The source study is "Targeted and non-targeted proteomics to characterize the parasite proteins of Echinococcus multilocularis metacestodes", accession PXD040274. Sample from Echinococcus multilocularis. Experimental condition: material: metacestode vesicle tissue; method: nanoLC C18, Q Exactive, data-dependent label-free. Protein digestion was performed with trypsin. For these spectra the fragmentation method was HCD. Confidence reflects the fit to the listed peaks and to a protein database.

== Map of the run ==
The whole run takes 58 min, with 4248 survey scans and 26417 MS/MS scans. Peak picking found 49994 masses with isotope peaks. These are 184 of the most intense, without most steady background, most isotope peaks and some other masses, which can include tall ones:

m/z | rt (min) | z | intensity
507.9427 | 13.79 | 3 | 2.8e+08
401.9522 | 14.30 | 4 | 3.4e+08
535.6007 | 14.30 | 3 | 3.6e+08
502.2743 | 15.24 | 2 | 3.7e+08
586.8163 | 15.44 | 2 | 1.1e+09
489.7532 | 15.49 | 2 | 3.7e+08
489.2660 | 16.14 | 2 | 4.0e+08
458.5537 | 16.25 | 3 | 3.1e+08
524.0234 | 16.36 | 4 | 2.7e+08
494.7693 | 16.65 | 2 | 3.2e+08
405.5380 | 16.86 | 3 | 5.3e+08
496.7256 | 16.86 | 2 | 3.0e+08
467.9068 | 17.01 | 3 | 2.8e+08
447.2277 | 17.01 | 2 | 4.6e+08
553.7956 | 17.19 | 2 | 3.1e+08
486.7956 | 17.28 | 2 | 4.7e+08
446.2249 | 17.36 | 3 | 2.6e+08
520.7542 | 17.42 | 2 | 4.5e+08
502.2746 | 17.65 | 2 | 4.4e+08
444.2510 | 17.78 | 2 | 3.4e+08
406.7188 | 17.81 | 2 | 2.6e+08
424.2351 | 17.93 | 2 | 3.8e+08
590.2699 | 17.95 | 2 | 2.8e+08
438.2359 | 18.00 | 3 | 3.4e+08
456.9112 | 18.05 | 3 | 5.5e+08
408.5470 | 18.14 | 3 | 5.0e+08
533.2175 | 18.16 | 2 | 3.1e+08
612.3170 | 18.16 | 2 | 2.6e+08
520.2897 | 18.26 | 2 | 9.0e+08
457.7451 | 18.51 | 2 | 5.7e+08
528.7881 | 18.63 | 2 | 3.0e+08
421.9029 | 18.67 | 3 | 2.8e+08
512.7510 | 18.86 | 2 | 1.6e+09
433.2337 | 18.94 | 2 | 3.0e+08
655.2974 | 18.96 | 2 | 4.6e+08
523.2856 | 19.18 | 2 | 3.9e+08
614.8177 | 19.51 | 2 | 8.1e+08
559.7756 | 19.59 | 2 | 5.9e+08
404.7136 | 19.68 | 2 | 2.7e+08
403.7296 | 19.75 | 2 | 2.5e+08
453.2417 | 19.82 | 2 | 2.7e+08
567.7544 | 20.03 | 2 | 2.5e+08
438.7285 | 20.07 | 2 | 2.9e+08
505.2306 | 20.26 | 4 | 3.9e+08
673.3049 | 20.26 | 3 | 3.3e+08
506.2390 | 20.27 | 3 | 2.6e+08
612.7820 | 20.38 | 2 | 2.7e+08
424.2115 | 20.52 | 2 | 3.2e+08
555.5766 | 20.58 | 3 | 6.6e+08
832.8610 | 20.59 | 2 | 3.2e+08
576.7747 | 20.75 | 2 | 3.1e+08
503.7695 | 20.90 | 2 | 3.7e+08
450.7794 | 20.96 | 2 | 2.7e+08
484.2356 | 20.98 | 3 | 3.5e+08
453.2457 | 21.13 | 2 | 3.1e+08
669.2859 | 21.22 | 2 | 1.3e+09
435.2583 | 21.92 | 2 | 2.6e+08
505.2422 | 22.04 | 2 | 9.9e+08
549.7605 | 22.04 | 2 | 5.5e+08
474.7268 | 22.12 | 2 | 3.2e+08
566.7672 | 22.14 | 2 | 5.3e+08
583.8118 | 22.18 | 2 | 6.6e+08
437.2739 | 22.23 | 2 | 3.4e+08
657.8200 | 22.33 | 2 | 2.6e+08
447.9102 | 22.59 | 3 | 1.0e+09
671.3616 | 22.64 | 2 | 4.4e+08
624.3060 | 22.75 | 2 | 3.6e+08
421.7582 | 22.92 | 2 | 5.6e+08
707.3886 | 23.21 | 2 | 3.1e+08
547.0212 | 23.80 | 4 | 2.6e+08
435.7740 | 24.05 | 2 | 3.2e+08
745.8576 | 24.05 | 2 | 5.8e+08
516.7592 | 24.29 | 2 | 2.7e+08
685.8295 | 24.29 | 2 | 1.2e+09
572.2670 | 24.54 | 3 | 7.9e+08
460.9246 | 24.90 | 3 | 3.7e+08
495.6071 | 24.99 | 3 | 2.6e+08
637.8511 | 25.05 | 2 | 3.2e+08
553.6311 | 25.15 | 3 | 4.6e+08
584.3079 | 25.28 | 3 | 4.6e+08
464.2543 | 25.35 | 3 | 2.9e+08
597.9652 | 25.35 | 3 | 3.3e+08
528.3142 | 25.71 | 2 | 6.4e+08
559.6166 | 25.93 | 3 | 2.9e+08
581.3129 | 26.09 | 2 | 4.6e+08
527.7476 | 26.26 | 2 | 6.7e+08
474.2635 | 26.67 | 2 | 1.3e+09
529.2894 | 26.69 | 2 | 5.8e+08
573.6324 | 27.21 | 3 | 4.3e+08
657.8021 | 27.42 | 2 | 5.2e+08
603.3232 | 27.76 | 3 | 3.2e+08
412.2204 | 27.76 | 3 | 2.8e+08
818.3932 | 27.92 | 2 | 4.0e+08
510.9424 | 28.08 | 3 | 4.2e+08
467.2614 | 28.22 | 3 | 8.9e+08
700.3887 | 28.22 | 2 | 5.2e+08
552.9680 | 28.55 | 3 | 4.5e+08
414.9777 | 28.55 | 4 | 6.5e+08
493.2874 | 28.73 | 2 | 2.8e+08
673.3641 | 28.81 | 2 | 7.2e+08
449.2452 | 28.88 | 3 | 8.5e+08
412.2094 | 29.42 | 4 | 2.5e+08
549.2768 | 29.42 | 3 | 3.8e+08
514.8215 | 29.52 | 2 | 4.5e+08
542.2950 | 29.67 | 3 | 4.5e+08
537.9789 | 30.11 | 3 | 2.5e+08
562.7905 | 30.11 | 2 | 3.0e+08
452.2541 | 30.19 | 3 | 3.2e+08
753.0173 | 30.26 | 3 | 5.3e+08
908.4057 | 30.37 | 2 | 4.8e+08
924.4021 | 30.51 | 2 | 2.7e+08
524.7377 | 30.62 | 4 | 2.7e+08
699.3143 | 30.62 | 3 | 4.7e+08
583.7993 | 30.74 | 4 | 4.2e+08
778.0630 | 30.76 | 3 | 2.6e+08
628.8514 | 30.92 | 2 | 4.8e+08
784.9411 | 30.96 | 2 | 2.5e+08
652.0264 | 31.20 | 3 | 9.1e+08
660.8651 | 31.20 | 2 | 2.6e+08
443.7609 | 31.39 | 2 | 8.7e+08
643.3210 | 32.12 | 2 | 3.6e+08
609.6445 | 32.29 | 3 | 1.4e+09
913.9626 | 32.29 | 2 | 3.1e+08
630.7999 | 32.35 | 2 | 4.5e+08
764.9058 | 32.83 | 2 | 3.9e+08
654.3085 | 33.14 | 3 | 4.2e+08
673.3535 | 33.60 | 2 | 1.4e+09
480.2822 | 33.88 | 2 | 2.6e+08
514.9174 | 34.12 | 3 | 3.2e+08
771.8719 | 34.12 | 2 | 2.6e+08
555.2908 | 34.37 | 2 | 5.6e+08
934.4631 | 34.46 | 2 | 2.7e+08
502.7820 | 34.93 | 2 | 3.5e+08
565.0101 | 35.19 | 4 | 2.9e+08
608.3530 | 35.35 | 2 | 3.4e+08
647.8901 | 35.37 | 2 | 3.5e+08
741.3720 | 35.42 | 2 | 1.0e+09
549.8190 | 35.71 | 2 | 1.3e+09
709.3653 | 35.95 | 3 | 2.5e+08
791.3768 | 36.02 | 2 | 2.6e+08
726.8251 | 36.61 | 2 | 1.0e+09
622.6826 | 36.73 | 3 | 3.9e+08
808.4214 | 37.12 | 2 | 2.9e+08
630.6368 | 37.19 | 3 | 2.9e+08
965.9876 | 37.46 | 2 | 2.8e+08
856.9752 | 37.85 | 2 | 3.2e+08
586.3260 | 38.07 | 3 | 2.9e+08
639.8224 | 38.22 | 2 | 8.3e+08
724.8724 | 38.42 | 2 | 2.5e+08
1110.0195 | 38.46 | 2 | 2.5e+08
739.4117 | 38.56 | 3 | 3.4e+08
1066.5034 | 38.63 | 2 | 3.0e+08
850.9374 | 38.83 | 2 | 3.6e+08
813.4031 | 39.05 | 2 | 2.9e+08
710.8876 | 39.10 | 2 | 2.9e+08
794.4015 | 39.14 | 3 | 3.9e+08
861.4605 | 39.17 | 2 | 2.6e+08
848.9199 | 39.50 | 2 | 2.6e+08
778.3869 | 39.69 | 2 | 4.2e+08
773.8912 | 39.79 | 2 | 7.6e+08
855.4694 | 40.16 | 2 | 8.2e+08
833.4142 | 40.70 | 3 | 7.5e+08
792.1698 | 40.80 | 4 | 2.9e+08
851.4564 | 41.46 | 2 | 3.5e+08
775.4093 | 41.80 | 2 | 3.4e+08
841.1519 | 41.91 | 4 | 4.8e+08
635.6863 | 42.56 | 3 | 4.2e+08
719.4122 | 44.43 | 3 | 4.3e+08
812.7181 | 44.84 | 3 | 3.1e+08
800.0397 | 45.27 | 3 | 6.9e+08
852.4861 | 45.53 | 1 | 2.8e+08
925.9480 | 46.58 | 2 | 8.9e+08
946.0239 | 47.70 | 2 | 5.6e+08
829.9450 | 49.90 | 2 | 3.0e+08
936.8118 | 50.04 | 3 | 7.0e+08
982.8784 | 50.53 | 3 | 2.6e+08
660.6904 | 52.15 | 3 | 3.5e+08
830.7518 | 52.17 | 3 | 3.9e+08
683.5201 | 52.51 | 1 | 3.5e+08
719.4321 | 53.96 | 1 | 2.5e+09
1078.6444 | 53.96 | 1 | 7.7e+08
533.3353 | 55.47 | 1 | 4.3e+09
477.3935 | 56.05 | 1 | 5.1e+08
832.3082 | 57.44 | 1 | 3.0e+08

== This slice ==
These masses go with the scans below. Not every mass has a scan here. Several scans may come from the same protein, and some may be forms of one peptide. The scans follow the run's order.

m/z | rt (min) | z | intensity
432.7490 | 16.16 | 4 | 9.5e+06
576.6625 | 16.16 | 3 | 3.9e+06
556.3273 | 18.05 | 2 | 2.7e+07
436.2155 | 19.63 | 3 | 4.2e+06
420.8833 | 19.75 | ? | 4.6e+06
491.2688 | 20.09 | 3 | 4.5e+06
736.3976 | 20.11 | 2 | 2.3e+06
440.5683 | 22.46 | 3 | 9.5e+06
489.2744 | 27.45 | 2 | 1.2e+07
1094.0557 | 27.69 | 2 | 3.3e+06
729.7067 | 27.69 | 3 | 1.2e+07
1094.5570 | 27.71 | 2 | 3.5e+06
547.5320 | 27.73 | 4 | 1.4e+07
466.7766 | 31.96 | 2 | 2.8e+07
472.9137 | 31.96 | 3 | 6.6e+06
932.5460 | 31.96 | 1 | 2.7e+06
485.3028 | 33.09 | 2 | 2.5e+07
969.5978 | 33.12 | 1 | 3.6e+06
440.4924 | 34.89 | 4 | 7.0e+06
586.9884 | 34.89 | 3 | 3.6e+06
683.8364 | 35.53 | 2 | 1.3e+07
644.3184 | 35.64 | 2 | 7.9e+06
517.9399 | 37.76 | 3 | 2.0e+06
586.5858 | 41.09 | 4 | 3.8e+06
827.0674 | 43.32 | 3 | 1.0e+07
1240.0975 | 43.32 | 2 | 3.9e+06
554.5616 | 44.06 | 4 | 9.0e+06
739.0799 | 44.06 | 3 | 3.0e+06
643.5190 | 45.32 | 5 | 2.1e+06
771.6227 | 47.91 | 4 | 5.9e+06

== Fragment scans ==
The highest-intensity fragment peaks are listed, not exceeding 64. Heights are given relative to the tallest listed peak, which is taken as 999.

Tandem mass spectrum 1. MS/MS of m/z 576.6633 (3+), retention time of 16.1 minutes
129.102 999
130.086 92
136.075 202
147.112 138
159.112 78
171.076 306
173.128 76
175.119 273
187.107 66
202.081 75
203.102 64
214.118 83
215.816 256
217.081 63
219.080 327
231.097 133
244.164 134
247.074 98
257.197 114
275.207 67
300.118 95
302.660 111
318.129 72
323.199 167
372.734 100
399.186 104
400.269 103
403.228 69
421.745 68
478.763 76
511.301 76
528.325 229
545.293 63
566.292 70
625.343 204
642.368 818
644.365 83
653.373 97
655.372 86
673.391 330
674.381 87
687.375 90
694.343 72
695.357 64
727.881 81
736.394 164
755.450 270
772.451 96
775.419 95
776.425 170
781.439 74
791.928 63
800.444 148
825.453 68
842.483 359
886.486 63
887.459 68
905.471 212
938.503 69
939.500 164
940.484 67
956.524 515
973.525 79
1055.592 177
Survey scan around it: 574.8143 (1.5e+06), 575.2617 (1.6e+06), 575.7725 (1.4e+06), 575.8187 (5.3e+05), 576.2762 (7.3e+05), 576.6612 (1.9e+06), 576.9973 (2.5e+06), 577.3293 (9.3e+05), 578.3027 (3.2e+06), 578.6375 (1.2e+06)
Best candidate: KKTESVVNSLNQRPK
Confidence: high
Alternative assignments: none close
Protein: Lysine--tRNA ligase (A0A068Y2T6)
Identified fragments:
ion	m/z
b2^2	129.102
y1-NH3	130.086
y1	147.112
int. SV-CO	159.112
int. SV	187.107
int. NS	202.081
int. TE-CO	203.102
int. VN	214.118
int. ES	217.081
int. TE	231.097
y2	244.164
b2	257.197
int. TES-H2O	300.118
int. TES	318.129
y3	400.269
y7^2	421.745
y8^2	478.763
y4-NH3	511.301
y4	528.325
y5-NH3	625.343
y5	642.368
b6-H2O	655.372
b6	673.391
y13-NH3^2	727.881
y13^2	736.394
y6	755.450
b7	772.451
y14-NH3^2	791.928
y14^2	800.444
y7-NH3	825.453
y7	842.483
b8	886.486
y8-H2O	938.503
y8-NH3	939.500
y8	956.524
b9	973.525
y9	1055.592

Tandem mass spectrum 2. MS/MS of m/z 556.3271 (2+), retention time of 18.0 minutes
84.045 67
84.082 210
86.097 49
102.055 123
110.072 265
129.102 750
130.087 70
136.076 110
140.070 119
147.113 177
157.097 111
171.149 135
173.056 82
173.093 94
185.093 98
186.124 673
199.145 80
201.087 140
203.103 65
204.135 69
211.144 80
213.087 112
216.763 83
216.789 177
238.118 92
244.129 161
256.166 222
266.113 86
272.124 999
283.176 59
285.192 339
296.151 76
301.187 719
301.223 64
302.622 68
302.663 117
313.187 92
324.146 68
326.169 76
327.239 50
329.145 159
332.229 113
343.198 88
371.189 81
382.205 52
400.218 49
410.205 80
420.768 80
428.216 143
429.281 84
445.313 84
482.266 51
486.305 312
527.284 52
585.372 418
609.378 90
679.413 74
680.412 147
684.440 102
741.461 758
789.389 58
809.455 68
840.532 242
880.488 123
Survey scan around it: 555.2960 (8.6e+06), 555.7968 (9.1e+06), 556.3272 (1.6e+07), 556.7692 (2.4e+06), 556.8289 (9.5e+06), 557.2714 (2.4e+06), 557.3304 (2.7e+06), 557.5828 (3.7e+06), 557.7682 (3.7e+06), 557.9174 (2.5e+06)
Best candidate: GDVVGVVGKPGK
Confidence: high
Alternative assignments: none close
Protein: Lysine--tRNA ligase (A0A068Y2T6)
Identified fragments:
ion	m/z
imm(K-NH3)	84.082
y1-H2O	129.102
y1-NH3	130.087
y1	147.113
int. VG	157.097
int. VV-CO	171.149
b2	173.056
y2-H2O	186.124
int. VV	199.145
y2	204.135
a3	244.129
int. VVG	256.166
b3	272.124
y3-H2O	283.176
int. VGK	285.192
y3	301.187
int. GVVG	313.187
a4	343.198
b4	371.189
a5	400.218
b5-H2O	410.205
y9^2	420.768
b5	428.216
y4	429.281
y5	486.305
b6	527.284
y6	585.372
y7	684.440
y8	741.461
y9	840.532

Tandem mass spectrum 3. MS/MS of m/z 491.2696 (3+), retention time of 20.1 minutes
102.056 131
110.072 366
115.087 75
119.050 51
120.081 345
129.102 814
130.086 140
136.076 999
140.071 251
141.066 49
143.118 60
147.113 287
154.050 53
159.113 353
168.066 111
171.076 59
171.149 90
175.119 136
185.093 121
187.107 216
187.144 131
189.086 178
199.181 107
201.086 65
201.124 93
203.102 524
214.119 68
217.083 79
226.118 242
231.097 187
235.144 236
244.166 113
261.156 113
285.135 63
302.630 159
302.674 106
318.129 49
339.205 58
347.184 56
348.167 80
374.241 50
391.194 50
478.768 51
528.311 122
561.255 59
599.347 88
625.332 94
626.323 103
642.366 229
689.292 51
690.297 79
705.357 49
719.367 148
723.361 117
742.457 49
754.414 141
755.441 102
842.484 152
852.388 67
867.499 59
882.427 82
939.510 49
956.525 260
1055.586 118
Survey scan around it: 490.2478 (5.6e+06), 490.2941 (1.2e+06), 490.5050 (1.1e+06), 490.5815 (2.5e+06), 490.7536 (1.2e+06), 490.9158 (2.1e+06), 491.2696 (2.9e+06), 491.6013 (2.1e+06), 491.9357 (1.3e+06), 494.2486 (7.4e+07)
Compared with scan 1, the neutral mass is about 256.18 Da lighter. Recurring here: that scan's y1, y2, y5, y6, y7, y8, y8^2 and y9.
Best candidate: TESVVNSLNQRPK
Confidence: high
Alternative assignments: none close
Protein: Lysine--tRNA ligase (A0A068Y2T6)
Identified fragments:
ion	m/z
imm(E)	102.056
y1-H2O	129.102
y1-NH3	130.086
y1	147.113
a2	203.102
b2	231.097
y2	244.166
b3	318.129
y8^2	478.768
y5-NH3	625.332
y5	642.366
y6	755.441
y7	842.484
y8-NH3	939.510
y8	956.525
y9	1055.586

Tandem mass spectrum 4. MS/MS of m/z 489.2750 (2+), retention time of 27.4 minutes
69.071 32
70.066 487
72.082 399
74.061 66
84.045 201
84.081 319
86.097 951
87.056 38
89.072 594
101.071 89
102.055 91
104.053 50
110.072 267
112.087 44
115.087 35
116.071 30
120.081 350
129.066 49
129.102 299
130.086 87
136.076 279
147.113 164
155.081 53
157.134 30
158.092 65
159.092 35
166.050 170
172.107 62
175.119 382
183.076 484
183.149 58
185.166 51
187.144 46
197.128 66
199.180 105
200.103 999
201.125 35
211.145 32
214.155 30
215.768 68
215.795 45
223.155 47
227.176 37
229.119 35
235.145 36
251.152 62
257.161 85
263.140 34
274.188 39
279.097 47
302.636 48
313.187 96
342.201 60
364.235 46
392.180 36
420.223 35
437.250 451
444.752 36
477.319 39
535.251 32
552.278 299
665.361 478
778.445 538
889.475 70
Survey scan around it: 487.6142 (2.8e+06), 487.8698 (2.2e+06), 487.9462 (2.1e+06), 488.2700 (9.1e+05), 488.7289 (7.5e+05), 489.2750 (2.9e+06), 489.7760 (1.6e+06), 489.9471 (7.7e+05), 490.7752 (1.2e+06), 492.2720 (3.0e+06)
Best candidate: AQIIDYVR
Confidence: high
Alternative assignments: none close
Protein: Lysine--tRNA ligase (A0A068Y2T6)
Identified fragments:
ion	m/z
imm(V)	72.082
imm(Q-NH3)	84.045
imm(L/I)	86.097
imm(Q)	101.071
imm(R-NH3)	112.087
imm(Y)	136.076
y1-NH3	158.092
a2	172.107
y1	175.119
b2-NH3	183.076
int. II-CO	199.180
b2	200.103
int. ID-CO	201.125
int. II	227.176
int. ID	229.119
int. YV-CO	235.145
y2-NH3	257.161
int. YV	263.140
y2	274.188
int. DY	279.097
b3	313.187
int. IID	342.201
int. IDY	392.180
y3-NH3	420.223
y3	437.250
y7-H2O^2	444.752
y4-NH3	535.251
y4	552.278
y5	665.361
y6	778.445
y7-NH3	889.475

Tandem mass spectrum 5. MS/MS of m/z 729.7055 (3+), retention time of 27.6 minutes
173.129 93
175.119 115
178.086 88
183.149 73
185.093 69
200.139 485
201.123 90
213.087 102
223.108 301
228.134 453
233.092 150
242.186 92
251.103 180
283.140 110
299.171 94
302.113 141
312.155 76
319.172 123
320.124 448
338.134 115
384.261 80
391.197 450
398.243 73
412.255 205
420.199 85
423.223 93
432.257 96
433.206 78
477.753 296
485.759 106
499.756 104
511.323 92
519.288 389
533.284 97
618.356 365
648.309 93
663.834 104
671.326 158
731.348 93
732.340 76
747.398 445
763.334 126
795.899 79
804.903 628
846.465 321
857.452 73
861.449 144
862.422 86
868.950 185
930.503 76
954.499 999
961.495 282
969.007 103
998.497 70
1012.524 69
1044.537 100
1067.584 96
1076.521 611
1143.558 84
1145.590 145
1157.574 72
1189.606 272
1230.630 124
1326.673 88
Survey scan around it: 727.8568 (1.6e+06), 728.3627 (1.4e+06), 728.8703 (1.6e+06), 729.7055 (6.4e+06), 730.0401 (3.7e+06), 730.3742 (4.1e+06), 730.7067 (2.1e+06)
Best candidate: YSSLKPGQHLDDVEVSISGR
Confidence: high
Alternative assignments: none close
Protein: Lysine--tRNA ligase (A0A068Y2T6)
Identified fragments:
ion	m/z
int. SL-CO	173.129
y1	175.119
int. SL	201.123
a2	223.108
b2-H2O	233.092
int. LK	242.186
b2	251.103
int. PGQ	283.140
y3	319.172
b3-H2O	320.124
b3	338.134
int. PGQH	420.199
y4	432.257
b4-H2O	433.206
b9^2	499.756
y5	519.288
int. PGQHL	533.284
y6	618.356
int. PGQHLD	648.309
y12^2	663.834
b12^2	671.326
y7	747.398
y15-H2O^2	795.899
y15^2	804.903
y8	846.465
b8	861.449
y16^2	868.950
y9	961.495
y18^2	969.007
b9	998.497
y19^2	1012.524
y10	1076.521
y11	1189.606
y12	1326.673
Likely co-fragmented peptide: DPVTNSINAEQLR (2+), giving b2 213.087, b3 312.155, y8 930.503, y9 1044.537, y10 1145.590

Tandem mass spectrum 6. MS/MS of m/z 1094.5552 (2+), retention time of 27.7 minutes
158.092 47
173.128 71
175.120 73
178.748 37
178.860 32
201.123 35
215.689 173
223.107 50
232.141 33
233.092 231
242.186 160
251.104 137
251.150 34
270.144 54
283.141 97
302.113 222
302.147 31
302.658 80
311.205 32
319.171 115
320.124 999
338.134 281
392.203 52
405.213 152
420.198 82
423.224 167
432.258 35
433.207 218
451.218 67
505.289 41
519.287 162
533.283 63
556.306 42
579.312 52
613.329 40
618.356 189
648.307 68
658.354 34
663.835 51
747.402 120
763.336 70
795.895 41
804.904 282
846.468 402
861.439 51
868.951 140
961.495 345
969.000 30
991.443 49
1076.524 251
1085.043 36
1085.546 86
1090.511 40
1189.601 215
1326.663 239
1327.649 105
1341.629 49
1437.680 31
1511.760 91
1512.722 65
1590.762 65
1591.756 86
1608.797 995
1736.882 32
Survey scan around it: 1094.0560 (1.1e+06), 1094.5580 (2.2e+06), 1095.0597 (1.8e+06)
Best candidate: YSSLKPGQHLDDVEVSISGR with an M+1 precursor
Confidence: high
Alternative assignments: none close
Protein: Lysine--tRNA ligase (A0A068Y2T6)
Identified fragments:
ion	m/z
y1-NH3	158.092
int. SL-CO	173.128
y1	175.120
int. SL	201.123
a2	223.107
y2	232.141
b2-H2O	233.092
int. LK	242.186
b2	251.104
int. HL	251.150
int. PGQ	283.141
y3-NH3	302.147
y3	319.171
b3-H2O	320.124
b3	338.134
int. PGQH	420.198
a4	423.224
y4	432.258
b4-H2O	433.207
b4	451.218
y5	519.287
int. PGQHL	533.283
b10^2	556.306
b5	579.312
y6	618.356
int. PGQHLD	648.307
b6-H2O	658.354
y12^2	663.835
y7	747.402
y15-H2O^2	795.895
y15^2	804.904
y8	846.468
b8	861.439
y16^2	868.951
y9	961.495
y18^2	969.000
y10	1076.524
parent-H2O^2	1085.043
parent-NH3^2	1085.546
y11	1189.601
y12	1326.663
b12	1341.629
y13-NH3	1437.680
y14	1511.760
y15-H2O	1590.762
y15-NH3	1591.756
y15	1608.797
y16	1736.882

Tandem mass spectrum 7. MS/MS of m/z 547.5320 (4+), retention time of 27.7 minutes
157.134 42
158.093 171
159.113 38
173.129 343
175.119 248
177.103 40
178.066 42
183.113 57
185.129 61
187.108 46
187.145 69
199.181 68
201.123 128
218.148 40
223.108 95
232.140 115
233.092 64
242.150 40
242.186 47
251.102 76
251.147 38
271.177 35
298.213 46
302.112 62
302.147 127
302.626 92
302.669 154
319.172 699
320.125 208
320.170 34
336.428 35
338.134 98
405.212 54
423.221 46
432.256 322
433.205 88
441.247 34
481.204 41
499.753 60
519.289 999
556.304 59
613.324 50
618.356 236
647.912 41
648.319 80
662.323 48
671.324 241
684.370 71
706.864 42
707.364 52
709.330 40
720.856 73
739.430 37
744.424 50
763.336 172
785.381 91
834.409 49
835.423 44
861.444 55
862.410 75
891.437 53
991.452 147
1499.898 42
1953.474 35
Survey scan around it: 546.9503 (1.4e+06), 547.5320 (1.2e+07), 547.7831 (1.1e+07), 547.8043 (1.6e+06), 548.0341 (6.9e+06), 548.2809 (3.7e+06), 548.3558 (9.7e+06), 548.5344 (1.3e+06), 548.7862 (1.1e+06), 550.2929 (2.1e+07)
Same neutral mass as scan 5, at another charge and at about the same time. Shared peaks include that scan's b8, b9^2, b12^2, y1, y3, y4, y5 and y6.
Best candidate: YSSLKPGQHLDDVEVSISGR
Confidence: high
Alternative assignments: none close
Protein: Lysine--tRNA ligase (A0A068Y2T6)
Identified fragments:
ion	m/z
y1-NH3	158.093
int. VS-CO	159.113
int. SL-CO	173.129
y1	175.119
int. SL-H2O	183.113
int. VS	187.108
int. SL	201.123
a2	223.108
y2	232.140
b2-H2O	233.092
int. LK	242.186
b2	251.102
y3-NH3	302.147
y3	319.172
b3-H2O	320.125
b3	338.134
y4	432.256
b4-H2O	433.205
int. HLDD	481.204
b9^2	499.753
y5	519.289
b10^2	556.304
y6	618.356
b12-H2O^2	662.323
b12^2	671.324
b13^2	720.856
b14^2	785.381
b8	861.444

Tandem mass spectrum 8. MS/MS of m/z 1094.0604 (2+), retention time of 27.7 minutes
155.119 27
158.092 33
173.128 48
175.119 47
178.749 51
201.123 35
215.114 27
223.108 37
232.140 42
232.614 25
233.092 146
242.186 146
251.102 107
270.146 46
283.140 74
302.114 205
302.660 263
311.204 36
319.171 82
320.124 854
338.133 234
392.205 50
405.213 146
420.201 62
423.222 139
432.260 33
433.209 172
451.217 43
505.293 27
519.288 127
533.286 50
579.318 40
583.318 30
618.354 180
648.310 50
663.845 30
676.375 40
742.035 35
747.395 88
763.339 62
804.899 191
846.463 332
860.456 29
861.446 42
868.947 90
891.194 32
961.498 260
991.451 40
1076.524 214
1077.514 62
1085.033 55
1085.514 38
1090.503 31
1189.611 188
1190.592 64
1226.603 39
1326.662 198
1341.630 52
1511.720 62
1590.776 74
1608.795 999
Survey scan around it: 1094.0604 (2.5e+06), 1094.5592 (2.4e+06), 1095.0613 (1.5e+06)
Same neutral mass as scan 7, in a different charge state and at about the same time. Shared peaks include that scan's b3, b8, y1, y2, y3, y4, y5 and y6.
Best candidate: YSSLKPGQHLDDVEVSISGR
Confidence: high
Alternative assignments: none close
Protein: Lysine--tRNA ligase (A0A068Y2T6)
Identified fragments:
ion	m/z
y1-NH3	158.092
int. SL-CO	173.128
y1	175.119
int. SL	201.123
y2-NH3	215.114
a2	223.108
y2	232.140
b2-H2O	233.092
int. LK	242.186
b2	251.102
int. PGQ	283.140
y3	319.171
b3-H2O	320.124
b3	338.133
int. PGQH	420.201
a4	423.222
y4	432.260
b4-H2O	433.209
b4	451.217
y5	519.288
int. PGQHL	533.286
b5	579.318
y6	618.354
int. PGQHLD	648.310
y12^2	663.845
b6	676.375
y7	747.395
y15^2	804.899
y8	846.463
b8	861.446
y16^2	868.947
y9	961.498
y10	1076.524
parent-H2O^2	1085.033
y11	1189.611
b11	1226.603
y12	1326.662
b12	1341.630
y14	1511.720
y15-H2O	1590.776
y15	1608.795

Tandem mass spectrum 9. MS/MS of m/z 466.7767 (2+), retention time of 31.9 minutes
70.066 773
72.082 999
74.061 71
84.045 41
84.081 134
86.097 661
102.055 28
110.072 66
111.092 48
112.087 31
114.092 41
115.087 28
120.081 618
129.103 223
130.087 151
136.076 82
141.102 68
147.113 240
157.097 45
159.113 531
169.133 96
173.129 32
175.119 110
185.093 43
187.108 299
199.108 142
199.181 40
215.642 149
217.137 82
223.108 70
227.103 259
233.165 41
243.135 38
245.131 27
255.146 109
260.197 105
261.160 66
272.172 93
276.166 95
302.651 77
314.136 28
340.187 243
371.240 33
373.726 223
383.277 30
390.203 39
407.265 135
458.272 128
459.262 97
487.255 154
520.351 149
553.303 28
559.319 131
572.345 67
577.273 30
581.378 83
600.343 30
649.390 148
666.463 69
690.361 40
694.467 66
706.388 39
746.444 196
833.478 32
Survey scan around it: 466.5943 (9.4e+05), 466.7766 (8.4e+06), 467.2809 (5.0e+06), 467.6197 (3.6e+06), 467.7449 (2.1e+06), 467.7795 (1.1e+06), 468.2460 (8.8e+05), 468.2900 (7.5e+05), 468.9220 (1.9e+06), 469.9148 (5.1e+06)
Best candidate: VSPELFLK
Confidence: high
Alternative assignments: none close
Protein: Lysine--tRNA ligase (A0A068Y2T6)
Identified fragments:
ion	m/z
imm(P)	70.066
imm(V)	72.082
imm(E-H2O)	84.045
imm(K-NH3)	84.081
imm(L/I)	86.097
imm(E)	102.055
imm(F)	120.081
y1-H2O	129.103
y1-NH3	130.087
y1	147.113
int. SP-CO	157.097
a2	159.113
int. SP	185.093
b2	187.108
int. PE-CO	199.108
int. PE	227.103
int. LF-CO	233.165
int. EL	243.135
y2	260.197
int. LF	261.160
int. SPE	314.136
int. PEL	340.187
y6^2	373.726
int. ELF	390.203
y3	407.265
int. PELF	487.255
y4	520.351
int. PELFL	600.343
y5	649.390
y6	746.444
y7	833.478

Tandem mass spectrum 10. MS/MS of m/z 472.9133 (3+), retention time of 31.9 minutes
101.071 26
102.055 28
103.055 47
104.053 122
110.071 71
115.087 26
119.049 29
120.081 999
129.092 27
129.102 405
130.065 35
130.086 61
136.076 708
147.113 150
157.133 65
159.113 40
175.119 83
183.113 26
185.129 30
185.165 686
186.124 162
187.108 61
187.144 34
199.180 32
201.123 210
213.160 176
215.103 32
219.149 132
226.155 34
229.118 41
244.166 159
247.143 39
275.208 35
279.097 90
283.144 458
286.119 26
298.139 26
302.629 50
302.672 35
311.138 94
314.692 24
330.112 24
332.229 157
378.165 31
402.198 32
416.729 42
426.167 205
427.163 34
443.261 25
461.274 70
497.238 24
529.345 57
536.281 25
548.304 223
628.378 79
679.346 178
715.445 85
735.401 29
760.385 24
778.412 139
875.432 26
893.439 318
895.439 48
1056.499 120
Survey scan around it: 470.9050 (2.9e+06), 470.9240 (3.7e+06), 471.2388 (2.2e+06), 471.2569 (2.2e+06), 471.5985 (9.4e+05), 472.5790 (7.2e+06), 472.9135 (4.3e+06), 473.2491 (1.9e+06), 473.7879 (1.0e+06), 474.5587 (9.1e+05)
Best candidate: LVFYDVMSEGKK with an M+1 precursor
Confidence: high
Alternative assignments: none close
Protein: Lysine--tRNA ligase (A0A068Y2T6)
Identified fragments:
ion	m/z
imm(E)	102.055
imm(M)	104.053
imm(F)	120.081
y1-H2O	129.102
y1-NH3	130.086
imm(Y)	136.076
y1	147.113
a2	185.165
int. GK	186.124
int. DV-CO	187.108
b2	213.160
int. DV	215.103
int. VF-CO	219.149
int. VF	247.143
y2	275.208
int. YD	279.097
int. FY-CO	283.144
int. FY	311.138
y3	332.229
int. YDV	378.165
int. SEGK	402.198
int. FYD	426.167
y4-H2O	443.261
y4	461.274
y5	548.304
y6	679.346
y7	778.412
y8-H2O	875.432
y8	893.439
y9	1056.499

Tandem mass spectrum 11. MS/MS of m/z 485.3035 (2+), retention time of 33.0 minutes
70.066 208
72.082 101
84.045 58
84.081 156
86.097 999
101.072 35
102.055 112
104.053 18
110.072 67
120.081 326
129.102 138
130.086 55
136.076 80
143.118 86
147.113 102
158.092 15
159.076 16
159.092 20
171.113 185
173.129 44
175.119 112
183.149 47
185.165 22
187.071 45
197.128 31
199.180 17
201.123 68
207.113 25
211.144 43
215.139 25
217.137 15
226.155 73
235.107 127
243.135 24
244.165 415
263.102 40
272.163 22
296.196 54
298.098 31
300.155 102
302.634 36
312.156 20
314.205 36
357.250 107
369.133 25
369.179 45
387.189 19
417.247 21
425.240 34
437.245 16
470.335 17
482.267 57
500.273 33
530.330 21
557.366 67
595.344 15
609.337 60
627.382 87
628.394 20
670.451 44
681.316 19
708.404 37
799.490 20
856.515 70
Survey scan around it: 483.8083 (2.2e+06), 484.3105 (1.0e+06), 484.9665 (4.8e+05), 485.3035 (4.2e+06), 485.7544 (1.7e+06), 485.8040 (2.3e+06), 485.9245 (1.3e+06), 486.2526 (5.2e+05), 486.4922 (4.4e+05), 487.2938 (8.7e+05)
Best candidate: LGELSILPK
Confidence: high
Alternative assignments: none close
Protein: Lysine--tRNA ligase (A0A068Y2T6)
Identified fragments:
ion	m/z
imm(P)	70.066
imm(E-H2O)	84.045
imm(K-NH3)	84.081
imm(L/I)	86.097
imm(E)	102.055
y1-H2O	129.102
y1-NH3	130.086
a2	143.118
y1	147.113
int. GE-CO	159.076
b2	171.113
int. LS-CO	173.129
int. LP-CO	183.149
int. GE	187.071
int. LS	201.123
int. LP	211.144
int. EL-CO	215.139
y2-H2O	226.155
int. EL	243.135
y2	244.165
a3	272.163
int. LSI-H2O	296.196
b3	300.155
int. LSI	314.205
y3	357.250
int. GELS	387.189
y4	470.335
b5	500.273
y5	557.366
b6-H2O	595.344
y6	670.451
y7	799.490
y8	856.515

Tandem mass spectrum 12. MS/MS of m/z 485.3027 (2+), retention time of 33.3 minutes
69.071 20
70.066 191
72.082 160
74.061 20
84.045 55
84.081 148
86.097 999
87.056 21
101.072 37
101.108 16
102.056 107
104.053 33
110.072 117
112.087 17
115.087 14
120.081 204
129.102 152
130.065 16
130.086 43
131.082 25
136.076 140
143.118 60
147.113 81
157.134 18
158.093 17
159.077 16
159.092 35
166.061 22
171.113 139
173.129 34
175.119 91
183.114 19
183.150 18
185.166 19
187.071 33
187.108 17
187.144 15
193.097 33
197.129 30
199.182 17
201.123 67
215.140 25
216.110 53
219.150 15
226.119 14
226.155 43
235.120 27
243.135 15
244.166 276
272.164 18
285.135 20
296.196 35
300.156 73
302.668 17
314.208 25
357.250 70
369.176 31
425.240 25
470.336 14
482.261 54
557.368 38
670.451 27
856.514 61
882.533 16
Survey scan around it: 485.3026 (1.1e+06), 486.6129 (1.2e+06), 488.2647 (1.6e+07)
Same precursor as scan 11 and at about the same time. Shared peaks include that scan's b3, y1, y2, y3, y4, y5, y6 and y8.
Best candidate: LGELSILPK
Confidence: high
Alternative assignments: none close
Protein: Lysine--tRNA ligase (A0A068Y2T6)
Identified fragments:
ion	m/z
imm(P)	70.066
imm(E-H2O)	84.045
imm(K-NH3)	84.081
imm(L/I)	86.097
imm(K)	101.108
imm(E)	102.056
y1-H2O	129.102
y1-NH3	130.086
a2	143.118
y1	147.113
int. GE-CO	159.077
b2	171.113
int. LS-CO	173.129
int. LS-H2O	183.114
int. GE	187.071
int. LS	201.123
int. EL-CO	215.140
y2-H2O	226.155
int. EL	243.135
y2	244.166
a3	272.164
int. LSI-H2O	296.196
b3	300.156
int. LSI	314.208
y3	357.250
y4	470.336
b5-H2O	482.261
y5	557.368
y6	670.451
y8	856.514

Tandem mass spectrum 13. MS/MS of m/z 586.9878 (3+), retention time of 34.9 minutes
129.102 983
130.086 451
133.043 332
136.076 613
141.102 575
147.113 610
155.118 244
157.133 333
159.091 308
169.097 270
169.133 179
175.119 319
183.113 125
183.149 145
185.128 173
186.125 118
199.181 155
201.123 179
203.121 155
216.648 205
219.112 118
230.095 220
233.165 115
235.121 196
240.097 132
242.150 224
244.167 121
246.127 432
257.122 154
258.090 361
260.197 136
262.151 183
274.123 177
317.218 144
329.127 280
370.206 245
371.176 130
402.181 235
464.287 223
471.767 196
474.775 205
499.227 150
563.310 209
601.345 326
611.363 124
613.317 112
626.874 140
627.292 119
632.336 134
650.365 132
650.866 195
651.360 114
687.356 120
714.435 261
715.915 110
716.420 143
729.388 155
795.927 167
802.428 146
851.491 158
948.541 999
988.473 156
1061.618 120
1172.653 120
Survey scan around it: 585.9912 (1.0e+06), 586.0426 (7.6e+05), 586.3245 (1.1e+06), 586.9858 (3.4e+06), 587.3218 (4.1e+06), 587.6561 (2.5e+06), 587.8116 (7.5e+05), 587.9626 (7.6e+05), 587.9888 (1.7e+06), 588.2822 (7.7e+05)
Best candidate: APC(+57.02)LQQLPHLHFGLK
Confidence: high
Alternative assignments: none close
Protein: Lysine--tRNA ligase (A0A068Y2T6)
Identified fragments:
ion	m/z
y1-H2O	129.102
y1-NH3	130.086
imm(C(cam))	133.043
a2	141.102
y1	147.113
b2	169.097
y2	260.197
y3	317.218
b3	329.127
int. LQQ	370.206
int. PC(+57.02)L	371.176
int. C(+57.02)LQ	402.181
y4	464.287
y8^2	474.775
y14^3	563.310
y5	601.345
int. PC(+57.02)LQQ	627.292
y11-NH3^2	650.866
y6	714.435
y12^2	715.915
y12^2 isotope	716.420
y13^2	795.927
y7	851.491
y8	948.541
y9	1061.618
y10-NH3	1172.653

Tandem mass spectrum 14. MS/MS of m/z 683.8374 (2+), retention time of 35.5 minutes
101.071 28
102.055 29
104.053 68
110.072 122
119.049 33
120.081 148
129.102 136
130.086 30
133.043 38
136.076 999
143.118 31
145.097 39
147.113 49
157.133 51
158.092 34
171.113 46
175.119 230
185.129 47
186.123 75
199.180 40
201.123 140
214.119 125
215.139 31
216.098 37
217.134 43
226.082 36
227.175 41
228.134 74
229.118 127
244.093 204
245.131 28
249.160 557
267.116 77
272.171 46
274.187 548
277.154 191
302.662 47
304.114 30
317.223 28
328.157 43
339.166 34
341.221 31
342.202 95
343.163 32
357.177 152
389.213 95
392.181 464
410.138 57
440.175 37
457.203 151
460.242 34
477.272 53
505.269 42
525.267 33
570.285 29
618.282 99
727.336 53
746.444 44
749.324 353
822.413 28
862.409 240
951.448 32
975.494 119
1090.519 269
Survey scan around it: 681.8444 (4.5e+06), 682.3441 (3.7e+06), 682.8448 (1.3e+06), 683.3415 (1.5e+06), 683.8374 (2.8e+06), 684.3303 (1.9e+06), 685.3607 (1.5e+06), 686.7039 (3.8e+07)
Best candidate: YLDLIMNDDVR
Confidence: high
Alternative assignments: none close
Protein: Lysine--tRNA ligase (A0A068Y2T6)
Identified fragments:
ion	m/z
imm(M)	104.053
imm(Y)	136.076
y1-NH3	158.092
y1	175.119
int. LI-CO	199.180
int. LD-CO	201.123
int. LI	227.175
int. LD	229.118
int. IM	245.131
a2	249.160
y2	274.187
b2	277.154
int. LDL	342.202
y3	389.213
b3	392.181
a4	477.272
b4	505.269
y5	618.282
y6	749.324
y7	862.409
y8	975.494
y9	1090.519

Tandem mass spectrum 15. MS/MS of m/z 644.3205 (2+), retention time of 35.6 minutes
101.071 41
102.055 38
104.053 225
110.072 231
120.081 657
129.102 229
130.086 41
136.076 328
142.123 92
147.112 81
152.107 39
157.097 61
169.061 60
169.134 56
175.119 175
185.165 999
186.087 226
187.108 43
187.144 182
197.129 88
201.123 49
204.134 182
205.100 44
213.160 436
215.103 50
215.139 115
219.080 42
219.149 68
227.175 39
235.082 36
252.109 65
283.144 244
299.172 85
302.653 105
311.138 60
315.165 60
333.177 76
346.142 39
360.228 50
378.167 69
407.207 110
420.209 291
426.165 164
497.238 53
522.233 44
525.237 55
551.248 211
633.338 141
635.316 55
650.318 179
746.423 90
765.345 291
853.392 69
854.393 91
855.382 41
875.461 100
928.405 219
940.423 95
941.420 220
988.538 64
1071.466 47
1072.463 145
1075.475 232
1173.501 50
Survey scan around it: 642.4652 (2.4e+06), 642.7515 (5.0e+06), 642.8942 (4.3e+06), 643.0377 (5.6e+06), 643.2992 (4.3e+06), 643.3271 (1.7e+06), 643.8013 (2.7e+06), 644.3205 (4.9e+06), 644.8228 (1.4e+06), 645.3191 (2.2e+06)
Best candidate: LVFYDVMSEGK
Confidence: high
Alternative assignments: none close
Protein: Lysine--tRNA ligase (A0A068Y2T6)
Identified fragments:
ion	m/z
imm(E)	102.055
imm(M)	104.053
imm(F)	120.081
y1-H2O	129.102
y1-NH3	130.086
imm(Y)	136.076
y1	147.112
a2	185.165
y2-NH3	187.108
y2	204.134
b2	213.160
int. DV	215.103
int. MS	219.080
int. FY-CO	283.144
int. FY	311.138
y3-H2O	315.165
y3	333.177
int. DVM	346.142
b3	360.228
int. YDV	378.167
y4	420.209
int. FYD	426.165
int. VFYD	525.237
y5	551.248
parent-H2O^2	635.316
y6	650.318
y7	765.345
y8	928.405
y9	1075.475
Likely co-fragmented peptide: LTMSSMLDTMR (2+), giving y1 175.119, b2 215.139, y3 407.207, y4 522.233, y7 853.392, y8 940.423, y9 1071.466

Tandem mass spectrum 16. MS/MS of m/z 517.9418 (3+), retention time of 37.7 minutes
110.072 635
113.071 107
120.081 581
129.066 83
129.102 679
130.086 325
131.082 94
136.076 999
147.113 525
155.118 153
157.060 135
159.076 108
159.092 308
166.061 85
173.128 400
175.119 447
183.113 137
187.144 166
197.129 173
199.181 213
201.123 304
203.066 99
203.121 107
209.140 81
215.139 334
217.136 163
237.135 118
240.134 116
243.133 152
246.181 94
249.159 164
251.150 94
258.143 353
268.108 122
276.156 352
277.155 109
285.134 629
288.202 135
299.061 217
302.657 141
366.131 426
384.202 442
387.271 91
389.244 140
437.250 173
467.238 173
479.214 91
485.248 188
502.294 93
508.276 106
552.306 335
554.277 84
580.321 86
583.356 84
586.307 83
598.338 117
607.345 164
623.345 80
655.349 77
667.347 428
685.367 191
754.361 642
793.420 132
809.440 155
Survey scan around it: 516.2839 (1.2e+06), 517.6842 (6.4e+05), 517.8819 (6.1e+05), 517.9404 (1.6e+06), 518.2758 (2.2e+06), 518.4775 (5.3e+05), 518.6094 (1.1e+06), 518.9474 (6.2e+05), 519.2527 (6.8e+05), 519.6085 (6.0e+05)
Best candidate: FHVTLSISDYIEK
Confidence: high
Alternative assignments: none close
Protein: Lysine--tRNA ligase (A0A068Y2T6)
Identified fragments:
ion	m/z
imm(H)	110.072
imm(F)	120.081
y1-H2O	129.102
y1-NH3	130.086
imm(Y)	136.076
y1	147.113
int. VT-CO	173.128
int. VT-H2O	183.113
int. TL-CO	187.144
int. TL-H2O	197.129
int. VT	201.123
int. SD	203.066
int. HV-CO	209.140
int. TL	215.139
int. HV	237.135
b4^2	243.133
int. YI-CO	249.159
y2-H2O	258.143
y2	276.156
int. YI	277.155
b2	285.134
int. SDY	366.131
b3	384.202
y3	389.244
b4-H2O	467.238
int. ISDY	479.214
b4	485.248
y4	552.306
b5-H2O	580.321
b5	598.338
b6-H2O	667.347
b6	685.367
y6	754.361

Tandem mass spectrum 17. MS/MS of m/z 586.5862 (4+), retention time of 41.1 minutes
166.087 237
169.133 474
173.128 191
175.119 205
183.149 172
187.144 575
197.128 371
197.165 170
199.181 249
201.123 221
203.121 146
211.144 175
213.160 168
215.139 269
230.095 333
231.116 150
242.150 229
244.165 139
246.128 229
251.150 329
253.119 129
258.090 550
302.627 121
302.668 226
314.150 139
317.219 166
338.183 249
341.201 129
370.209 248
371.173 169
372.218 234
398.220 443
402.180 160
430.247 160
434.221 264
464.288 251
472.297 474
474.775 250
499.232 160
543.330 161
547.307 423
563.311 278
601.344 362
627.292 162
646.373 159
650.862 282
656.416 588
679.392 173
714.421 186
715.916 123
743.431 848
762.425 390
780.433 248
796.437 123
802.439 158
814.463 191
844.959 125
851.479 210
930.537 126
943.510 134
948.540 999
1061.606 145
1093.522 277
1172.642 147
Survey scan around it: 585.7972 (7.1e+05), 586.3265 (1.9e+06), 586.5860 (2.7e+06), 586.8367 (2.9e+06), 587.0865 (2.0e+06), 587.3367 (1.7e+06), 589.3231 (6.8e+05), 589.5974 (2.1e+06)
Compared with scan 13, this peptide measures about 584.37 Da heavier. Shared peaks include that scan's y5, y6, y7, y8, y8^2, y9, y12^2 and y14^3.
Best candidate: KMVLLAPC(+57.02)LQQLPHLHFGLK
Confidence: high
Alternative assignments: none close
Protein: Lysine--tRNA ligase (A0A068Y2T6)
Identified fragments:
ion	m/z
y5^3	201.123
y3	317.219
b3-H2O	341.201
int. LQQ	370.209
int. PC(+57.02)L	371.173
int. LHF	398.220
int. C(+57.02)LQ	402.180
y4	464.288
b4	472.297
y8^2	474.775
int. PC(+57.02)LQ	499.232
y14^3	563.311
y5	601.344
int. PC(+57.02)LQQ	627.292
y11-NH3^2	650.862
b6	656.416
y6	714.421
y12^2	715.916
y7	851.479
y8	948.540
y9	1061.606
y10-NH3	1172.642

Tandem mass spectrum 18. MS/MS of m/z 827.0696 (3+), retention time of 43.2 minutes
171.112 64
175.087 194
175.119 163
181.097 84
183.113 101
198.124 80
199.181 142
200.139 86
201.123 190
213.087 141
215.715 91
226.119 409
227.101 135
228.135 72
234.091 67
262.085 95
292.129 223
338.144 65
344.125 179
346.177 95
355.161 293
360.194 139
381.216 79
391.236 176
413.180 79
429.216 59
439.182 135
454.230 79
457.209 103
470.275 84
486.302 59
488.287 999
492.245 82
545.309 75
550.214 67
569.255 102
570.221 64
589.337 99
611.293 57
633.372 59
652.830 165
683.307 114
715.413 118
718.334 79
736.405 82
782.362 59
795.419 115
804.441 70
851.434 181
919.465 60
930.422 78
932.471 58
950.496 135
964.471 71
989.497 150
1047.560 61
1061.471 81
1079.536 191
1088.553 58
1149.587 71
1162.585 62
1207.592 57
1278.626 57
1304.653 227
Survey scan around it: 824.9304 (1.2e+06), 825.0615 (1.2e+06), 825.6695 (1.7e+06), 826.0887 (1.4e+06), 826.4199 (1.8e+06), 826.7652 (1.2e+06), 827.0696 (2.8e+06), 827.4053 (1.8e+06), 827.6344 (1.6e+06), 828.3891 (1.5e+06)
Best candidate: VTYQPEPDMLPQEVDFTPPFK with an M+1 precursor
Confidence: high
Alternative assignments: none close
Protein: Lysine--tRNA ligase (A0A068Y2T6)
Identified fragments:
ion	m/z
b2-H2O	183.113
int. QP-CO	198.124
b2	201.123
int. PD	213.087
int. QP	226.119
int. PE	227.101
int. YQ	292.129
int. PDM	344.125
b3-H2O	346.177
int. QPE	355.161
y6-NH3^2	360.194
y3	391.236
int. PEPD	439.182
int. PQEV	454.230
int. PDML	457.209
y4-H2O	470.275
y4	488.287
b4	492.245
int. PQEVD	569.255
int. PEPDM	570.221
y5	589.337
y11^2	652.830
int. PEPDML	683.307
b6	718.334
y6	736.405
y7	851.434
b8	930.422
y8-H2O	932.471
y8	950.496
b9	1061.471
y9	1079.536
y10	1207.592
y11	1304.653

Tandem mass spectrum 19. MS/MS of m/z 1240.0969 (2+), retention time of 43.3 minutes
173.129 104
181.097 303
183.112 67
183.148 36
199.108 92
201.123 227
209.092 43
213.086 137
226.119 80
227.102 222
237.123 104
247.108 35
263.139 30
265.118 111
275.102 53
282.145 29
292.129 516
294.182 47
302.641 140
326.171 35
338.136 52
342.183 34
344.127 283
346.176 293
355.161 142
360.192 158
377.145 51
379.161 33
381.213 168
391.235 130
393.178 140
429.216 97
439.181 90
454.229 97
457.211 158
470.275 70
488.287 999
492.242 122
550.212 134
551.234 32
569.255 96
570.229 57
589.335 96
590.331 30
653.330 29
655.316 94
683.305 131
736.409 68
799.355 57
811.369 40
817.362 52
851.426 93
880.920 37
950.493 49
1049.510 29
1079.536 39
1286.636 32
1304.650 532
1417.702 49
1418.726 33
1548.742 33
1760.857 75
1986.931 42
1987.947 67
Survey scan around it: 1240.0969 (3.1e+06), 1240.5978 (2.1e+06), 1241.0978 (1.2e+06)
Best candidate: VTYQPEPDMLPQEVDFTPPFK with an M+1 precursor
Confidence: high
Alternative assignments: none close
Protein: Lysine--tRNA ligase (A0A068Y2T6)
Identified fragments:
ion	m/z
a2	173.129
int. TP-H2O	181.097
b2-H2O	183.112
int. TP	199.108
b2	201.123
int. PE-H2O	209.092
int. PD	213.086
int. QP	226.119
int. PE	227.102
int. TY-CO	237.123
int. TY-H2O	247.108
int. TY	265.118
int. YQ	292.129
y2	294.182
int. MLP	342.183
int. PDM	344.127
b3-H2O	346.176
int. QPE	355.161
y3	391.235
int. TYQ	393.178
int. PEPD	439.181
int. PQEV	454.229
int. PDML	457.211
y4-H2O	470.275
y4	488.287
b4	492.242
int. PQEVD	569.255
y5	589.335
int. PEPDML	683.305
y6	736.409
y7	851.426
y15^2	880.920
y8	950.493
y18-NH3^2	1049.510
y9	1079.536
y11-H2O	1286.636
y11	1304.650
y15	1760.857
y17	1986.931
y17 isotope	1987.947

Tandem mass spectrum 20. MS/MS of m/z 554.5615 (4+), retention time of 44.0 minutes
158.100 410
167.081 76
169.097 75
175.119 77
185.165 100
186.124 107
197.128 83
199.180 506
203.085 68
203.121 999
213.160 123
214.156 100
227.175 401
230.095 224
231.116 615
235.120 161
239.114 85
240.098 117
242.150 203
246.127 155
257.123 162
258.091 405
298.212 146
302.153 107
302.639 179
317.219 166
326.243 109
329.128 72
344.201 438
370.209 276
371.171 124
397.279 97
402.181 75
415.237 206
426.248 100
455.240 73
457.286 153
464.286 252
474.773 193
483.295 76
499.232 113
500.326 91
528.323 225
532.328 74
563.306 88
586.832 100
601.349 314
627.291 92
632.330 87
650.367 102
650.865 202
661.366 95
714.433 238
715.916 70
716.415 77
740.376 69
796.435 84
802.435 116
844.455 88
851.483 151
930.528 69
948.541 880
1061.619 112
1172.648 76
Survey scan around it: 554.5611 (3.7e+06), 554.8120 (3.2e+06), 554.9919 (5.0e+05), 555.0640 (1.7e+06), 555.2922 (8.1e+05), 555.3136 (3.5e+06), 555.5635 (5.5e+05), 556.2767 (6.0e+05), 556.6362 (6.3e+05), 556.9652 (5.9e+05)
Against scan 17, this peptide measures about 128.10 Da lighter. Recurring here: that scan's y5, y6, y7, y8, y8^2, y9, y12^2 and y14^3. Moved by the same mass: scan 17's b4 to 344.201 (b3 here), b6 to 528.323 (b5 here).
Best candidate: MVLLAPC(+57.02)LQQLPHLHFGLK
Confidence: high
Alternative assignments: none close
Protein: Lysine--tRNA ligase (A0A068Y2T6)
Identified fragments:
ion	m/z
int. AP	169.097
int. VL-CO	185.165
int. LL-CO	199.180
a2	203.121
int. VL	213.160
int. LQ-CO	214.156
int. LL	227.175
int. PC(+57.02)-CO	230.095
b2	231.116
int. PH	235.120
int. LQ	242.150
int. QQ	257.123
int. PC(+57.02)	258.091
int. LLA	298.212
y3	317.219
int. VLL	326.243
int. APC(+57.02)	329.128
b3	344.201
int. LQQ	370.209
int. VLLA	397.279
int. C(+57.02)LQ	402.181
y7^2	426.248
int. LHFG	455.240
b4	457.286
y4	464.286
y8^2	474.773
int. LQQL	483.295
int. PC(+57.02)LQ	499.232
a5	500.326
b5	528.323
y14^3	563.306
y10-NH3^2	586.832
y5	601.349
int. PC(+57.02)LQQ	627.291
int. PHLHF	632.330
y11-NH3^2	650.865
y6	714.433
y12^2	715.916
y12^2 isotope	716.415
int. PC(+57.02)LQQL	740.376
y14^2	844.455
y7	851.483
y8	948.541
y9	1061.619
y10-NH3	1172.648

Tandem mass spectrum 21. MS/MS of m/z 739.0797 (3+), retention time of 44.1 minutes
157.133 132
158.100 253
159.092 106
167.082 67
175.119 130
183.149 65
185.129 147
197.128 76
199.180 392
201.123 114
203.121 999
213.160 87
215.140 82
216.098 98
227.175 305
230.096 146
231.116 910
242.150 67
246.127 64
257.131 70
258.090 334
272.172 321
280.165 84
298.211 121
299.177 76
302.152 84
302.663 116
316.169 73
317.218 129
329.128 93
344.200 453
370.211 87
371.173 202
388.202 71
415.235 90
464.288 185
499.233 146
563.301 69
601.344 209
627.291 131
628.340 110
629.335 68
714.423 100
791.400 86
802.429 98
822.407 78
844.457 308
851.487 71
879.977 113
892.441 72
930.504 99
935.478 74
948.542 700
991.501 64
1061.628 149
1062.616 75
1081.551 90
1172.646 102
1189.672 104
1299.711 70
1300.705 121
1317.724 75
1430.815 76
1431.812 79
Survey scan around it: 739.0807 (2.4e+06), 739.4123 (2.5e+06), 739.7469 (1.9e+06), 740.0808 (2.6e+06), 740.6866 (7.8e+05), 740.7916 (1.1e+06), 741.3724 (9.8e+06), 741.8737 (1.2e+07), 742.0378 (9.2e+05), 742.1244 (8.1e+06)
The same neutral mass as scan 20, in a different charge state and at about the same time. Recurring here: that scan's y3, y4, y5, y6, y7, y8, y9 and y14^2.
Best candidate: MVLLAPC(+57.02)LQQLPHLHFGLK
Confidence: high
Alternative assignments: none close
Protein: Lysine--tRNA ligase (A0A068Y2T6)
Identified fragments:
ion	m/z
int. LA-CO	157.133
int. LA	185.129
int. LL-CO	199.180
a2	203.121
int. VL	213.160
int. LL	227.175
int. PC(+57.02)-CO	230.096
b2	231.116
int. LQ	242.150
int. PC(+57.02)	258.090
int. LLA	298.211
y3	317.218
int. APC(+57.02)	329.128
b3	344.200
int. LQQ	370.211
int. PC(+57.02)L	371.173
y4	464.288
int. PC(+57.02)LQ	499.233
y5	601.344
int. PC(+57.02)LQQ	627.291
y6	714.423
y14^2	844.457
y7	851.487
y15^2	879.977
y8	948.542
y9	1061.628
y10-NH3	1172.646
y10	1189.672
y11-NH3	1300.705
y11	1317.724
y12	1430.815
y12 isotope	1431.812

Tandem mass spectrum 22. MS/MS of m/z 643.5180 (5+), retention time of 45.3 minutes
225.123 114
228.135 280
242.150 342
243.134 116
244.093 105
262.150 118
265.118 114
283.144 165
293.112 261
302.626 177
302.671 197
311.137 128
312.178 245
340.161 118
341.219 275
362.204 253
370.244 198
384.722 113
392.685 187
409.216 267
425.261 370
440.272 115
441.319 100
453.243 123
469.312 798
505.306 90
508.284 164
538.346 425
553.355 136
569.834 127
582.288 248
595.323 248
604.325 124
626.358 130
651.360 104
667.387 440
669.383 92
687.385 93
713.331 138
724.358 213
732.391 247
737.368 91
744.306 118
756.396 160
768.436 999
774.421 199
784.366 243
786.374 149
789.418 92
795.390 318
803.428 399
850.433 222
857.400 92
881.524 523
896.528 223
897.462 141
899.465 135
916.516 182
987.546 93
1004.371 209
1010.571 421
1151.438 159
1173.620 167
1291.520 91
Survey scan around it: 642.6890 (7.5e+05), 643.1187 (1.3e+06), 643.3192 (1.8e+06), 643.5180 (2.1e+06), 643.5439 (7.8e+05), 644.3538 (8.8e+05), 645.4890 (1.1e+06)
Best candidate: KLQVMSSLNEYHAEMEFYEITEILHR with an M+3 precursor
Confidence: medium
Alternative assignments: KLQVMSSLN(+0.98)EYHAEMEFYEITEILHR with an M+2 precursor (very low)
A deamidated peptide is hard to tell from a heavier isotope of the unmodified one.
Protein: Lysine--tRNA ligase (A0A068Y2T6)
Identified fragments, assuming the first:
ion	m/z
y2	312.178
int. LQV	341.219
b3	370.244
y6^2	384.722
y3	425.261
a4	441.319
b4	469.312
y4	538.346
y5	667.387
b6-H2O	669.383
b6	687.385
y6	768.436
b7	774.421
y7	881.524
y8	1010.571
y9	1173.620

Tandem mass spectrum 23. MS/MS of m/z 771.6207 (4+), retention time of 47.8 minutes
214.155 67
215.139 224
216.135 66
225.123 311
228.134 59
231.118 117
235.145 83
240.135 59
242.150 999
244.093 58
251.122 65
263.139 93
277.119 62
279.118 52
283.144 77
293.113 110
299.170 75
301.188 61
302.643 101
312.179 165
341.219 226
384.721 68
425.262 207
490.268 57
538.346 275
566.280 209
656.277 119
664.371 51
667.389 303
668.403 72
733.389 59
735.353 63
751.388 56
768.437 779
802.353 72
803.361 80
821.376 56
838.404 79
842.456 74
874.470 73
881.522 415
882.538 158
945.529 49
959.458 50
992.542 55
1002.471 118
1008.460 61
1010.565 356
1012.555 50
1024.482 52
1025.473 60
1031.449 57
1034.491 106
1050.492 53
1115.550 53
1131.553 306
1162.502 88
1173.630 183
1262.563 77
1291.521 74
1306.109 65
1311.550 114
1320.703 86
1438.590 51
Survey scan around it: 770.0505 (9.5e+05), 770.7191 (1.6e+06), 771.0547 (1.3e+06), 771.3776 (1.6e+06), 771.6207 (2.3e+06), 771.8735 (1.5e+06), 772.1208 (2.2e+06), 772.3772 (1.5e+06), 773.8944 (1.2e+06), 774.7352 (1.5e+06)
Best candidate: LQVMSSLNEYHAEMEFYEITEILHR with an M+1 precursor
Confidence: fairly high
Alternative assignments: none close
Protein: Lysine--tRNA ligase (A0A068Y2T6)
Identified fragments:
ion	m/z
a2	214.155
int. IT	215.139
b2-NH3	225.123
int. QV	228.134
int. VM	231.118
b2	242.150
int. NE	244.093
int. EF	277.119
int. EY	293.113
y2	312.179
b3	341.219
y6^2	384.721
y3	425.262
y4	538.346
y5	667.389
y6	768.437
y7	881.522
y15^2	959.458
y8	1010.565
y9	1173.630
y21^2	1306.109
y10	1320.703

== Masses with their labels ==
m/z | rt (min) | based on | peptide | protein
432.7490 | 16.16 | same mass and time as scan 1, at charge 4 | KKTESVVNSLNQRPK | Lysine--tRNA ligase (A0A068Y2T6)
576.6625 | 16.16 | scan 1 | KKTESVVNSLNQRPK | Lysine--tRNA ligase (A0A068Y2T6)
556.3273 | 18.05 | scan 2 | GDVVGVVGKPGK | Lysine--tRNA ligase (A0A068Y2T6)
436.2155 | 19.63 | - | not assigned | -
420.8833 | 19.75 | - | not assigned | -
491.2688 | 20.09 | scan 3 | TESVVNSLNQRPK | Lysine--tRNA ligase (A0A068Y2T6)
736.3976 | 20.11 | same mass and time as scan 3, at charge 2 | TESVVNSLNQRPK | Lysine--tRNA ligase (A0A068Y2T6)
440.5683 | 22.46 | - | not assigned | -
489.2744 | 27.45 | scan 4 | AQIIDYVR | Lysine--tRNA ligase (A0A068Y2T6)
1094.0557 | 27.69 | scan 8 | YSSLKPGQHLDDVEVSISGR | Lysine--tRNA ligase (A0A068Y2T6)
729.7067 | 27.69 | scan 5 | YSSLKPGQHLDDVEVSISGR | Lysine--tRNA ligase (A0A068Y2T6)
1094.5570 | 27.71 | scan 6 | YSSLKPGQHLDDVEVSISGR with an M+1 precursor | Lysine--tRNA ligase (A0A068Y2T6)
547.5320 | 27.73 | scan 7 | YSSLKPGQHLDDVEVSISGR | Lysine--tRNA ligase (A0A068Y2T6)
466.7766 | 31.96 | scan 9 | VSPELFLK | Lysine--tRNA ligase (A0A068Y2T6)
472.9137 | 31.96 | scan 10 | LVFYDVMSEGKK with an M+1 precursor | Lysine--tRNA ligase (A0A068Y2T6)
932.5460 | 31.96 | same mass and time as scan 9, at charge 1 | VSPELFLK | Lysine--tRNA ligase (A0A068Y2T6)
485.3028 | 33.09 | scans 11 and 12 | LGELSILPK | Lysine--tRNA ligase (A0A068Y2T6)
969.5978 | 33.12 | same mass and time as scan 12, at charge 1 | LGELSILPK | Lysine--tRNA ligase (A0A068Y2T6)
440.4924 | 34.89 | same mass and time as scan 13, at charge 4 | APC(+57.02)LQQLPHLHFGLK | Lysine--tRNA ligase (A0A068Y2T6)
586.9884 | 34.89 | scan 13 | APC(+57.02)LQQLPHLHFGLK | Lysine--tRNA ligase (A0A068Y2T6)
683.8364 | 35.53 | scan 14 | YLDLIMNDDVR | Lysine--tRNA ligase (A0A068Y2T6)
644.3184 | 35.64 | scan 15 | LVFYDVMSEGK | Lysine--tRNA ligase (A0A068Y2T6)
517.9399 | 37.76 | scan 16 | FHVTLSISDYIEK | Lysine--tRNA ligase (A0A068Y2T6)
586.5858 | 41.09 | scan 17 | KMVLLAPC(+57.02)LQQLPHLHFGLK | Lysine--tRNA ligase (A0A068Y2T6)
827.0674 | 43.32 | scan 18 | VTYQPEPDMLPQEVDFTPPFK with an M+1 precursor | Lysine--tRNA ligase (A0A068Y2T6)
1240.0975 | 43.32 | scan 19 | VTYQPEPDMLPQEVDFTPPFK with an M+1 precursor | Lysine--tRNA ligase (A0A068Y2T6)
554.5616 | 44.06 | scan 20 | MVLLAPC(+57.02)LQQLPHLHFGLK | Lysine--tRNA ligase (A0A068Y2T6)
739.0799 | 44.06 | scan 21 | MVLLAPC(+57.02)LQQLPHLHFGLK | Lysine--tRNA ligase (A0A068Y2T6)
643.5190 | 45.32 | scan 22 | KLQVMSSLNEYHAEMEFYEITEILHR with an M+3 precursor (uncertain) | Lysine--tRNA ligase (A0A068Y2T6)
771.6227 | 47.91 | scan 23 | LQVMSSLNEYHAEMEFYEITEILHR with an M+1 precursor | Lysine--tRNA ligase (A0A068Y2T6)

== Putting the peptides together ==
- Scans 1, 2, 3, 4, 5, 6, 7, 8, 9, 10, 11, 12, 13, 14, 15, 16, 17, 18, 19, 20, 21, 22 and 23: 17 peptides of Lysine--tRNA ligase (A0A068Y2T6). These scans cover residues 23-37, 74-106, 117-165, 168-196, 206-216, 223-230, 273-280 and 346-366 of its 564 residues.